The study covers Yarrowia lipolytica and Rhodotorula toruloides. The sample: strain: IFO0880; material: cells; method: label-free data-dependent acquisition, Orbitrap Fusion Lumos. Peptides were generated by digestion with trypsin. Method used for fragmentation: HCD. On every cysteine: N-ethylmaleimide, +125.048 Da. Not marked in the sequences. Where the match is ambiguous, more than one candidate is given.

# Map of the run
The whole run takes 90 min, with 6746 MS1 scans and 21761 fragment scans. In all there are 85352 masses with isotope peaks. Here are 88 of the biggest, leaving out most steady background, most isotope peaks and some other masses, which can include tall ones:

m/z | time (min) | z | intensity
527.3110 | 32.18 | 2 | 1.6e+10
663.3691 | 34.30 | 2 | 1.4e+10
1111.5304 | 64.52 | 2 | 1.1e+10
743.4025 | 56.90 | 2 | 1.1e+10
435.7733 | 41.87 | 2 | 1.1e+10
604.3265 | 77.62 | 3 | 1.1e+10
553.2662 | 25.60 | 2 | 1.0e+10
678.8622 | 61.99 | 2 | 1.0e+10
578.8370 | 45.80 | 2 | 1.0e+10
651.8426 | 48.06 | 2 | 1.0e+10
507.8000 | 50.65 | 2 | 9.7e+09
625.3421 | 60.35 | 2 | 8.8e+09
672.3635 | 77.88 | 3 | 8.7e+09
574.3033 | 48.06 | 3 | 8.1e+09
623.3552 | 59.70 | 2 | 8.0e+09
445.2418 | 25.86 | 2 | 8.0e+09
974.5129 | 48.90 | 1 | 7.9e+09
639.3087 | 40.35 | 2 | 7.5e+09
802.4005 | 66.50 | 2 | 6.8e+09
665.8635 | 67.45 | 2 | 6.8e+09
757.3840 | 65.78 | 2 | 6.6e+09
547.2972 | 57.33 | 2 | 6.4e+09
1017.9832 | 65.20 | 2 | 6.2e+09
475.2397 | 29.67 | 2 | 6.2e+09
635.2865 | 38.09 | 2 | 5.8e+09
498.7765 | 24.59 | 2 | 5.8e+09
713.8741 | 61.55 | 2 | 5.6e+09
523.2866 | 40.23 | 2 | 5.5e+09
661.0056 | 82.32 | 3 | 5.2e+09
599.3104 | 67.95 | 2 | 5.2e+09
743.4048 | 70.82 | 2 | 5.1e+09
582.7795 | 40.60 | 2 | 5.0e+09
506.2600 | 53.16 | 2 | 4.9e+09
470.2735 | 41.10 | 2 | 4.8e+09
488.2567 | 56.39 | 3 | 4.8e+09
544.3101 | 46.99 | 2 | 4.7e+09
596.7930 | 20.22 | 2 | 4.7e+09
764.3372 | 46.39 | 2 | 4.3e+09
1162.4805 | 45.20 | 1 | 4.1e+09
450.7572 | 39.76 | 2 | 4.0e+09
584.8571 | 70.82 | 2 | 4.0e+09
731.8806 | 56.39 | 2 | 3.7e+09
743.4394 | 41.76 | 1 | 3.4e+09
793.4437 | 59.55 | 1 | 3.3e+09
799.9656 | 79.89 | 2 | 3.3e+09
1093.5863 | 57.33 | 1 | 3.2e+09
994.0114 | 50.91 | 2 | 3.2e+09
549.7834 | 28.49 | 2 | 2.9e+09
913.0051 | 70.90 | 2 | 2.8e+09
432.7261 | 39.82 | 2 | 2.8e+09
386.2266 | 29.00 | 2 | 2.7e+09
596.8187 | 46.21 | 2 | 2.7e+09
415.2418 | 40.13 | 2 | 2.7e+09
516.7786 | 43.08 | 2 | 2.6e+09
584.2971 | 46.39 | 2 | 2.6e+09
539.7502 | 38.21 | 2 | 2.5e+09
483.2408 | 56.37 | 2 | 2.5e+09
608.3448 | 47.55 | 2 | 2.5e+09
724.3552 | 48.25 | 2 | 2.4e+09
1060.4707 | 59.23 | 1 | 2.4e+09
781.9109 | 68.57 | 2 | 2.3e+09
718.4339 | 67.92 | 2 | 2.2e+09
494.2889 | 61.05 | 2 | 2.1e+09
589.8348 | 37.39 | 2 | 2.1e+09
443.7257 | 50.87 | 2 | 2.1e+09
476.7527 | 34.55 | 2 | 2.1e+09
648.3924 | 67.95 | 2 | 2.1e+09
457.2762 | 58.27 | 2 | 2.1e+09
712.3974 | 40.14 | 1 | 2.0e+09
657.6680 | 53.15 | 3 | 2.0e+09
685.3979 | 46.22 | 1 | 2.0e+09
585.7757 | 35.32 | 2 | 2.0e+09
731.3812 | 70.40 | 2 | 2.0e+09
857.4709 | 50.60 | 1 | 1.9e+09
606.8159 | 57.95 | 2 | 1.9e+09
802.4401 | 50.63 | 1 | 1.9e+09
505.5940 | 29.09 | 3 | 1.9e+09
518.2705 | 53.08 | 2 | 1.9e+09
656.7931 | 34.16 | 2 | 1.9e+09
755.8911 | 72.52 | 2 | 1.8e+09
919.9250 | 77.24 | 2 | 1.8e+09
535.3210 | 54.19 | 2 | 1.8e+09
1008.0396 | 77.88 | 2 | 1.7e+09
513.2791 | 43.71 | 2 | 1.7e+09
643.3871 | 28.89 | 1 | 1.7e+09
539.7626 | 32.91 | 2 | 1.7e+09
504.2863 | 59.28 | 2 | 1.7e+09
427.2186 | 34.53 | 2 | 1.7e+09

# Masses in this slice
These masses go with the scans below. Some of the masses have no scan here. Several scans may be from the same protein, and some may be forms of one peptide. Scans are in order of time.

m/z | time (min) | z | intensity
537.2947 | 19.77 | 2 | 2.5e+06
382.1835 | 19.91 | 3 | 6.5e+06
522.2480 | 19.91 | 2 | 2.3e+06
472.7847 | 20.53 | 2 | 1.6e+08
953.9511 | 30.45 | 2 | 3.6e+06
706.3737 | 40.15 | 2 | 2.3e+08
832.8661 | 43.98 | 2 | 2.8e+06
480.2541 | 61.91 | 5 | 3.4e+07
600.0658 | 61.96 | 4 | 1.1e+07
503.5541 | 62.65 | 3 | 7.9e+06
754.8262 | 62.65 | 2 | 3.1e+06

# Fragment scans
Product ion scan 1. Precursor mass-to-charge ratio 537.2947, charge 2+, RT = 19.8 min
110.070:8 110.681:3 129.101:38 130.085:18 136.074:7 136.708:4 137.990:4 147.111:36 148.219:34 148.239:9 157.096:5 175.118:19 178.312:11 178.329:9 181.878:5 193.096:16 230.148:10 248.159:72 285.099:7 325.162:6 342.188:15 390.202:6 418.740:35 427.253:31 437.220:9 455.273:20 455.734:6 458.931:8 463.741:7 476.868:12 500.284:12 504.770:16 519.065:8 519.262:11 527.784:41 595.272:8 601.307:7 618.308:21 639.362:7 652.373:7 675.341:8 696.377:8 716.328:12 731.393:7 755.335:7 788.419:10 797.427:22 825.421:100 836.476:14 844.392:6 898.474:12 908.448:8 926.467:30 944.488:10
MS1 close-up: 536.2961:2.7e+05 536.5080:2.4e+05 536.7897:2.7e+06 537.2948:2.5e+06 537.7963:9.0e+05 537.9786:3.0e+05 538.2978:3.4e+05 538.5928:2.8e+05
Sequence: unidentified

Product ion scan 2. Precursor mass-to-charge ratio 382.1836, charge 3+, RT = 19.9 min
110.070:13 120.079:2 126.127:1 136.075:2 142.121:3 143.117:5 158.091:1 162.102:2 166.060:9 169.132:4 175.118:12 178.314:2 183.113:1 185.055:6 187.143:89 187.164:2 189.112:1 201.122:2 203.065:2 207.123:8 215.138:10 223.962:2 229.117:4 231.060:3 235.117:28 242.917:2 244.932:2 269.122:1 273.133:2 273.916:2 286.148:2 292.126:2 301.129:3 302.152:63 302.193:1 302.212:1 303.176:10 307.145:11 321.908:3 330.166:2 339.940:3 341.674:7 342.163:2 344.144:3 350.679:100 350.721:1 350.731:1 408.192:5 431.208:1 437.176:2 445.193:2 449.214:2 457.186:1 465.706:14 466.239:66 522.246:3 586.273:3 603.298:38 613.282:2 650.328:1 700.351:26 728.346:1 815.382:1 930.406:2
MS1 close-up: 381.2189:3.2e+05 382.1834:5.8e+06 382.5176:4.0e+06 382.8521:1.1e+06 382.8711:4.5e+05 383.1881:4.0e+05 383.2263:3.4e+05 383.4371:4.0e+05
Sequence: TLDDPHYQR - 99%
Protein: Peptide transporter MTD1 (FGENESH: predicted gene_10.32, A0A0K3CI67)
Marked peaks: imm(H) 110.070; imm(Y) 136.075; y1-NH3+ 158.091; y1+ 175.118; a2+ 187.143; internal-LD-CO 201.122; internal-DD-CO 203.065; internal-PH-CO 207.123; b2+ 215.138; internal-LD 229.117; internal-DD 231.060; internal-PH 235.117; internal-HY-CO 273.133; y2-NH3+ 286.148; internal-YQ 292.126; internal-HY 301.129; y4++ 302.152; y2+ 303.176; b3+ 330.166; y5-NH3++ 342.163; internal-LDD 344.144; y5++ 350.679; y6++ 408.192; b4+ 445.193; y3-NH3+ 449.214; y7++ 465.706; y3+ 466.239; y8++ 522.246; y4-NH3+ 586.273; y4+ 603.298; y5+ 700.351; y6+ 815.382; y7+ 930.406

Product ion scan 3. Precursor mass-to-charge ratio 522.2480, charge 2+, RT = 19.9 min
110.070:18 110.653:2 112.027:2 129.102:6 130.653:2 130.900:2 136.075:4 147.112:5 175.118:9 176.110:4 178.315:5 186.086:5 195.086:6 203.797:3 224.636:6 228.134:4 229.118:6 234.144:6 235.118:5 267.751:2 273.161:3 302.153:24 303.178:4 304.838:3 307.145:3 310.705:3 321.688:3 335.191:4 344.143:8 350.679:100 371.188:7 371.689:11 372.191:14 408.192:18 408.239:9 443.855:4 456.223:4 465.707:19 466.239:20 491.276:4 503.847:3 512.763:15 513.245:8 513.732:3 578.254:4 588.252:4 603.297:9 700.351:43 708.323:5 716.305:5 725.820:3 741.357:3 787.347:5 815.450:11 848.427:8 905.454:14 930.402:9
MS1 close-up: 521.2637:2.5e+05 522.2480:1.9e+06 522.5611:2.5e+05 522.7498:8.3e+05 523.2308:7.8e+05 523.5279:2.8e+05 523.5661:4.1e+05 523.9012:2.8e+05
Against scan 2, the neutral mass is about 101.05 Da lighter. The two peak together, so the shorter may have broken off the longer in the ion source. Recurring here: that scan's y3+, y4+, y4++, y5+, y5++, y6++, y7+ and y7++. Moved by the same mass: scan 2's b3+ to 229.118 (b2+ here), b4+ to 344.143 (b3+ here).
Sequence: LDDPHYQR - 99%
Protein: Peptide transporter MTD1 (FGENESH: predicted gene_10.32, A0A0K3CI67)
Marked peaks: imm(H) 110.070; imm(Y) 136.075; y1+ 175.118; b2+ 229.118; internal-PH 235.118; y4++ 302.153; y2+ 303.178; b3+ 344.143; y5++ 350.679; y6++ 408.192; y7++ 465.707; y3+ 466.239; precursor-H2O++ 513.245; precursor-NH3++ 513.732; b5+ 578.254; y4+ 603.297; y5+ 700.351; y7+ 930.402

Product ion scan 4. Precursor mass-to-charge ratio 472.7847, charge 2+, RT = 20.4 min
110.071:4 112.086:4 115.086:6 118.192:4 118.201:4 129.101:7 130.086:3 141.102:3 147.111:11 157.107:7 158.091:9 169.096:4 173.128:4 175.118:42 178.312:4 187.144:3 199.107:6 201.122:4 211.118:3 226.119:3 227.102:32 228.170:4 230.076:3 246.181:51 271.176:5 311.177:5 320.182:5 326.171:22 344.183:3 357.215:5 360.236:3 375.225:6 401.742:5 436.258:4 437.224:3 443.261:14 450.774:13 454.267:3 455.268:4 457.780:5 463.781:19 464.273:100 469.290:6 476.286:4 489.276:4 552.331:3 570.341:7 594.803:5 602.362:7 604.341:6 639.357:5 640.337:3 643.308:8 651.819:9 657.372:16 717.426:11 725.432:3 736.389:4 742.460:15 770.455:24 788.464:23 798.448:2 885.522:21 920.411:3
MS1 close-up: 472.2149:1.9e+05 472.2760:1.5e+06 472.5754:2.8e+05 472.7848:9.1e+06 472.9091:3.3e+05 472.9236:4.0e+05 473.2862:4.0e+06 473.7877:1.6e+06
Sequence: RAIQTSLR - 99%
Protein: BY PROTMAP: gi|472583233|gb|EMS20876.1| RAN protein binding protein [Rhodosporidium toruloides NP11] gi|647402642|emb|CDR48855.1| RHTO0S21e00298g1_1 [Rhodosporidium toruloides] (FGENESH: predicted gene_9.103, A0A0K3CNZ3)
Marked peaks: imm(R-NH3) 112.086; y1-H2O+ 157.107; y1-NH3+ 158.091; internal-SL-CO 173.128; y1+ 175.118; internal-SL 201.122; b2-NH3+ 211.118; y2-NH3+ 271.176; b6-H2O++ 320.182; precursor-H2O++ 463.781; precursor-NH3++ 464.273; b4+ 469.290; y4+ 476.286; b5-H2O+ 552.331; b5+ 570.341; y5+ 604.341; b6-H2O+ 639.357; b6-NH3+ 640.337; b6+ 657.372; y6+ 717.426; a7+ 742.460; b7+ 770.455; y7+ 788.464

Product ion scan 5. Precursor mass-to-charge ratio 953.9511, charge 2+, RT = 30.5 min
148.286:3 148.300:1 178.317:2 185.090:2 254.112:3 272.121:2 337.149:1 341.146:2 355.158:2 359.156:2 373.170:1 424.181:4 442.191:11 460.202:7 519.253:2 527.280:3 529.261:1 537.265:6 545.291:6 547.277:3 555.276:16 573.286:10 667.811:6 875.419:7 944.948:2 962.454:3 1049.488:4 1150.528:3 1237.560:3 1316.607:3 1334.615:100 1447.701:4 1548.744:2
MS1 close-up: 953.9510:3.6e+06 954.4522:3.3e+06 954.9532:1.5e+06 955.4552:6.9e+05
Sequence: SPSSTIPSTSSPSGSPTSSR - 99%
Protein: FGENESH: predicted gene_10.68 protein (FGENESH: predicted gene_10.68, A0A0K3CLR0)
Marked peaks: b2+ 185.090; b3-H2O+ 254.112; b3+ 272.121; b4-H2O+ 341.146; b4+ 359.156; internal-PSST 373.170; b5-H2O+ 442.191; b5+ 460.202; a6+ 545.291; y5+ 547.277; b6-H2O+ 555.276; b6+ 573.286; y14++ 667.811; y9+ 875.419; precursor-H2O++ 944.948; y10+ 962.454; y11+ 1049.488; y12+ 1150.528; y13+ 1237.560; y14-H2O+ 1316.607; y14+ 1334.615; y15+ 1447.701; y16+ 1548.744

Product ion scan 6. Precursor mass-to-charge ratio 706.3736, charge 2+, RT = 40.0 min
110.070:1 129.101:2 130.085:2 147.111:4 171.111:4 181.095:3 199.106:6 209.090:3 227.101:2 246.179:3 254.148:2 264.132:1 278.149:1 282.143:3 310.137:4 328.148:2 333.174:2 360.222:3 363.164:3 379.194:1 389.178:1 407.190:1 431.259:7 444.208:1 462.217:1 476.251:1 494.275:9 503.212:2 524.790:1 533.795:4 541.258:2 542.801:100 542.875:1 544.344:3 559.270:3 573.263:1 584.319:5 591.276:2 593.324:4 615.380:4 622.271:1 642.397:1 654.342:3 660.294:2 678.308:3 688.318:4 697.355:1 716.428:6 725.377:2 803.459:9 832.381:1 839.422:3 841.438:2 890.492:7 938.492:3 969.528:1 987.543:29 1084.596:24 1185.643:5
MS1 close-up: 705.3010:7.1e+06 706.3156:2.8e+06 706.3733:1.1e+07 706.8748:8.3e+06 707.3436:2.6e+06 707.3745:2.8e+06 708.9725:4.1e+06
Sequence: EPTPPSSTAIANVK - 99%
Protein: BY PROTMAP: gi|472587257|gb|EMS24756.1| ABC transporter [Rhodosporidium toruloides NP11] gi|647401184|emb|CDR47255.1| RHTO0S14e01134g1_1 [Rhodosporidium toruloides] (FGENESH: predicted gene_2.547, A0A0K3CA36)
Marked peaks: y1-H2O+ 129.101; y1-NH3+ 130.085; y1+ 147.111; a2+ 199.106; b2-H2O+ 209.090; b2+ 227.101; y2+ 246.179; internal-PPS-H2O 264.132; internal-PPS 282.143; b3-H2O+ 310.137; b3+ 328.148; y3+ 360.222; b4-H2O+ 407.190; y4+ 431.259; internal-PSSTA 444.208; y10++ 494.275; y11-H2O++ 533.795; internal-PPSSTA 541.258; y11++ 542.801; y5+ 544.344; y12-H2O++ 584.319; b6-H2O+ 591.276; y12++ 593.324; y6+ 615.380; b7-H2O+ 678.308; y7+ 716.428; y8+ 803.459; y9+ 890.492; y10-H2O+ 969.528; y10+ 987.543; y11+ 1084.596; y12+ 1185.643

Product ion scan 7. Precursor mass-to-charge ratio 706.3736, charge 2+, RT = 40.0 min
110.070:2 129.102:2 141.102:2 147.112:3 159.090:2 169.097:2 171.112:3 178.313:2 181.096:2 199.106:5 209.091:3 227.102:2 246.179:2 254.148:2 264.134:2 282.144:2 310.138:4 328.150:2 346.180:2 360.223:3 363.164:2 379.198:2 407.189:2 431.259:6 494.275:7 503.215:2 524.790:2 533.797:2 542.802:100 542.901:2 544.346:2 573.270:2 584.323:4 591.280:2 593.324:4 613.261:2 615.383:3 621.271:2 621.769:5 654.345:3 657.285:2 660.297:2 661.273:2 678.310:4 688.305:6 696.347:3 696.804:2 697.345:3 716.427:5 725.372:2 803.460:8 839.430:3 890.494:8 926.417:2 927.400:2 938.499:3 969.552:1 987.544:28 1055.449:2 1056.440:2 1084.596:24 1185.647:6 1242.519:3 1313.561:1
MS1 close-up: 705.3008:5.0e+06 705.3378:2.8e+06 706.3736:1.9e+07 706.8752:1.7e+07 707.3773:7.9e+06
The same precursor as scan 6 and at about the same time. Shared peaks include that scan's y8+, y9+, y10+, y10++, y11+, y11++, y12+ and y12++.
Sequence: EPTPPSSTAIANVK - 99%
Protein: BY PROTMAP: gi|472587257|gb|EMS24756.1| ABC transporter [Rhodosporidium toruloides NP11] gi|647401184|emb|CDR47255.1| RHTO0S14e01134g1_1 [Rhodosporidium toruloides] (FGENESH: predicted gene_2.547, A0A0K3CA36)
Marked peaks: y1-H2O+ 129.102; y1+ 147.112; a2+ 199.106; b2-H2O+ 209.091; b2+ 227.102; y2+ 246.179; internal-PPS-H2O 264.134; internal-PPS 282.144; b3-H2O+ 310.138; b3+ 328.150; y3+ 360.223; b4-H2O+ 407.189; y4+ 431.259; y10++ 494.275; y11-H2O++ 533.797; y11++ 542.802; y5+ 544.346; y12-H2O++ 584.323; b6-H2O+ 591.280; y12++ 593.324; y6+ 615.383; b7-H2O+ 678.310; y7+ 716.427; y8+ 803.460; y9+ 890.494; y10+ 987.544; y11+ 1084.596; y12+ 1185.647

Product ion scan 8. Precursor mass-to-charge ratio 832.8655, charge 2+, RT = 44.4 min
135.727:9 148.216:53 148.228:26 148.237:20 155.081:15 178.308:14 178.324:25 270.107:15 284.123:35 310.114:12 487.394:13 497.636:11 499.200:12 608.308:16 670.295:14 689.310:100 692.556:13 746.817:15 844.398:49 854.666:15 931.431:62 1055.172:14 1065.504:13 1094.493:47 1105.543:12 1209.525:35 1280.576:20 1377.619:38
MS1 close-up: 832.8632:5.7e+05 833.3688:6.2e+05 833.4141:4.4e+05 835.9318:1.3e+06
Sequence: ATDPADYSPDQLEDK - 99%
Protein: Peptide transporter MTD1 (FGENESH: predicted gene_10.32, A0A0K3CI67)
Marked peaks: b2-H2O+ 155.081; b3-H2O+ 270.107; internal-DPA 284.123; y12++ 689.310; y13++ 746.817; y7+ 844.398; y8+ 931.431; y9+ 1094.493; y10+ 1209.525; y11+ 1280.576; y12+ 1377.619

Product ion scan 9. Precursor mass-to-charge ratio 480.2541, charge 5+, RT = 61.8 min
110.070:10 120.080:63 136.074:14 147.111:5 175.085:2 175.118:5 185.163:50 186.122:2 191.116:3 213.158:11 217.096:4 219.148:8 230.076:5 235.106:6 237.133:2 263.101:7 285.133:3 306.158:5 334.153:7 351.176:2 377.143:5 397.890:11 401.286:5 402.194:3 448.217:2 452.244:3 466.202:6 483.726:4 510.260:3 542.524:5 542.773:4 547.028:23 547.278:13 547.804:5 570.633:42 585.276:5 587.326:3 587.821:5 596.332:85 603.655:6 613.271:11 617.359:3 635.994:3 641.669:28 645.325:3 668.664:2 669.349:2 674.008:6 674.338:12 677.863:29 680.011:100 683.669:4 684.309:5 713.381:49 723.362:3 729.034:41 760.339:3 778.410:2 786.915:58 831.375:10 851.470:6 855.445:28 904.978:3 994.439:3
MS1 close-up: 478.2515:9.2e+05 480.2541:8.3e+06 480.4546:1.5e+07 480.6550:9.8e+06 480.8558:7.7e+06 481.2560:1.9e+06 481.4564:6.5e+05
Sequence: LVFDNVHFAYPSRPHSEILR - 99%
Protein: BY PROTMAP: gi|472587257|gb|EMS24756.1| ABC transporter [Rhodosporidium toruloides NP11] gi|647401184|emb|CDR47255.1| RHTO0S14e01134g1_1 [Rhodosporidium toruloides] (FGENESH: predicted gene_2.547, A0A0K3CA36)
Marked peaks: imm(H) 110.070; imm(F) 120.080; imm(Y) 136.074; y1+ 175.118; a2+ 185.163; b2+ 213.158; internal-DN 230.076; internal-AY 235.106; internal-VH 237.133; internal-FD 263.101; internal-HF 285.133; internal-NVH 351.176; internal-FDN 377.143; y10+++ 397.890; y3+ 401.286; y11+++ 452.244; internal-DNVH 466.202; y9++ 547.804; y14+++ 570.633; y10-H2O++ 587.326; y10-NH3++ 587.821; y10++ 596.332; y15+++ 603.655; y5+ 617.359; y16+++ 641.669; y11-NH3++ 669.349; y11++ 677.863; y17+++ 680.011; y12++ 713.381; y18+++ 729.034; y13++ 786.915; y7+ 851.470; y14++ 855.445; y15++ 904.978

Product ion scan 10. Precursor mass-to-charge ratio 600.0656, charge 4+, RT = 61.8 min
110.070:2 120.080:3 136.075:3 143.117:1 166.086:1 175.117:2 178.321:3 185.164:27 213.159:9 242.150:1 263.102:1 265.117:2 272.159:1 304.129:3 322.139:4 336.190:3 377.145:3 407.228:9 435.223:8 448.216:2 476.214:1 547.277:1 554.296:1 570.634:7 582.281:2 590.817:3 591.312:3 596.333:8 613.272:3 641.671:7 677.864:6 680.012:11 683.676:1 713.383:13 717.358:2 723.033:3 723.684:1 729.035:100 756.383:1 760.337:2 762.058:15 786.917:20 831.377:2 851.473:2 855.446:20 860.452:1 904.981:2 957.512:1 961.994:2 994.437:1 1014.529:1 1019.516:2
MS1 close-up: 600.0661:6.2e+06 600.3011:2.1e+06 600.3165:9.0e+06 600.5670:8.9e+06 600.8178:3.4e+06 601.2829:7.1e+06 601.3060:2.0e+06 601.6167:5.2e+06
Same neutral mass as scan 9, at another charge and at about the same time. Shared peaks include scan 9's y12++, y13++, y14++, y14+++, y15++, y16+++, y17+++ and y18+++.
Sequence: LVFDNVHFAYPSRPHSEILR - 99%
Protein: BY PROTMAP: gi|472587257|gb|EMS24756.1| ABC transporter [Rhodosporidium toruloides NP11] gi|647401184|emb|CDR47255.1| RHTO0S14e01134g1_1 [Rhodosporidium toruloides] (FGENESH: predicted gene_2.547, A0A0K3CA36)
Marked peaks: imm(H) 110.070; imm(F) 120.080; imm(Y) 136.075; y1+ 175.117; a2+ 185.164; b2+ 213.159; internal-FD 263.102; internal-FDN 377.145; internal-VFDN 476.214; y14+++ 570.634; y10++ 596.333; y16+++ 641.671; y11++ 677.864; y17+++ 680.012; y12++ 713.383; y18+++ 729.035; y19+++ 762.058; y13++ 786.917; y7+ 851.473; y14++ 855.446; y15++ 904.981; y16++ 961.994; y17++ 1019.516

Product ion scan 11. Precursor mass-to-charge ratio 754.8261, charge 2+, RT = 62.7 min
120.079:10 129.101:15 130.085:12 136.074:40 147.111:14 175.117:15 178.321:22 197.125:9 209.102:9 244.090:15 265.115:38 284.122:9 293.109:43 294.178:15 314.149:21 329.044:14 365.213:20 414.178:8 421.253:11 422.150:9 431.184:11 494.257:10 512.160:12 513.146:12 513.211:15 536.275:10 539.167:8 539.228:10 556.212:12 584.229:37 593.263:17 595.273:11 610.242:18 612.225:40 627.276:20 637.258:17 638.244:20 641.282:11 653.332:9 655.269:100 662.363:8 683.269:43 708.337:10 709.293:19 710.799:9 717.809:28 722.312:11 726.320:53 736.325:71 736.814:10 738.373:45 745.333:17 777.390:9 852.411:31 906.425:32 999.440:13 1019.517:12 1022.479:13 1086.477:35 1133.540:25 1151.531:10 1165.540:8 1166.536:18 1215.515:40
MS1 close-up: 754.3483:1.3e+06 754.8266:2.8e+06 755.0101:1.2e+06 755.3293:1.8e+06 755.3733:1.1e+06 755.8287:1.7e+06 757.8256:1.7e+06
Sequence: YEESM[Oxidation]NPFEAFK isolated at M+1 - 99%
Protein: Protein CASP (AAT19DRAFT_13170, A0A2T0ADS4)
Marked peaks: imm(F) 120.079; y1-H2O+ 129.101; y1-NH3+ 130.085; imm(Y) 136.074; y1+ 147.111; a2+ 265.115; b2+ 293.109; y2+ 294.178; y3+ 365.213; b3+ 422.150; y4+ 494.257; precursor-CH4SO++ 722.312; y6+ 738.373; y7+ 852.411; y8+ 999.440; y9-CH4SO+ 1022.479; y9+ 1086.477; y10+ 1215.515

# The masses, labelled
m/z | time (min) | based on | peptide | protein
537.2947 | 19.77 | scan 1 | unlabelled | -
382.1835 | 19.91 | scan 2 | TLDDPHYQR | Peptide transporter MTD1 (A0A0K3CI67)
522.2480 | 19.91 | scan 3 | LDDPHYQR | Peptide transporter MTD1 (A0A0K3CI67)
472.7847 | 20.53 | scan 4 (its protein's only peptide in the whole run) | RAIQTSLR | BY PROTMAP: gi|472583233|gb|EMS20876.1| RAN protein binding protein [Rhodosporidium toruloides NP11] gi|647402642|emb|CDR48855.1| RHTO0S21e00298g1_1 [Rhodosporidium toruloides] (A0A0K3CNZ3) (rests on one peptide)
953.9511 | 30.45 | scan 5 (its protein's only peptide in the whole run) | SPSSTIPSTSSPSGSPTSSR | FGENESH: predicted gene_10.68 protein (A0A0K3CLR0) (rests on one peptide)
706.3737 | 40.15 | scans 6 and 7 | EPTPPSSTAIANVK | BY PROTMAP: gi|472587257|gb|EMS24756.1| ABC transporter [Rhodosporidium toruloides NP11] gi|647401184|emb|CDR47255.1| RHTO0S14e01134g1_1 [Rhodosporidium toruloides] (A0A0K3CA36)
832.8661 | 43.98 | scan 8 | ATDPADYSPDQLEDK | Peptide transporter MTD1 (A0A0K3CI67)
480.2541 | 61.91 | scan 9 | LVFDNVHFAYPSRPHSEILR | BY PROTMAP: gi|472587257|gb|EMS24756.1| ABC transporter [Rhodosporidium toruloides NP11] gi|647401184|emb|CDR47255.1| RHTO0S14e01134g1_1 [Rhodosporidium toruloides] (A0A0K3CA36)
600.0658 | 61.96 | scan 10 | LVFDNVHFAYPSRPHSEILR | BY PROTMAP: gi|472587257|gb|EMS24756.1| ABC transporter [Rhodosporidium toruloides NP11] gi|647401184|emb|CDR47255.1| RHTO0S14e01134g1_1 [Rhodosporidium toruloides] (A0A0K3CA36)
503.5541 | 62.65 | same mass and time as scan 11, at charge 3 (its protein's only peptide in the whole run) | YEESM[Oxidation]NPFEAFK isolated at M+1 | Protein CASP (A0A2T0ADS4) (rests on one peptide)
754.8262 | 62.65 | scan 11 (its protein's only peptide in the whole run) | YEESM[Oxidation]NPFEAFK isolated at M+1 | Protein CASP (A0A2T0ADS4) (rests on one peptide)

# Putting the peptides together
- Scans 2, 3 and 8: 3 peptides of Peptide transporter MTD1 (FGENESH: predicted gene_10.32, A0A0K3CI67). These scans cover residues 47-61 and 450-458 of its 775 residues.
- Scans 6, 7, 9 and 10: 2 peptides of BY PROTMAP: gi|472587257|gb|EMS24756.1| ABC transporter [Rhodosporidium toruloides NP11] gi|647401184|emb|CDR47255.1| RHTO0S14e01134g1_1 [Rhodosporidium toruloides] (FGENESH: predicted gene_2.547, A0A0K3CA36). These scans cover residues 253-266 and 499-518 of its 757 residues.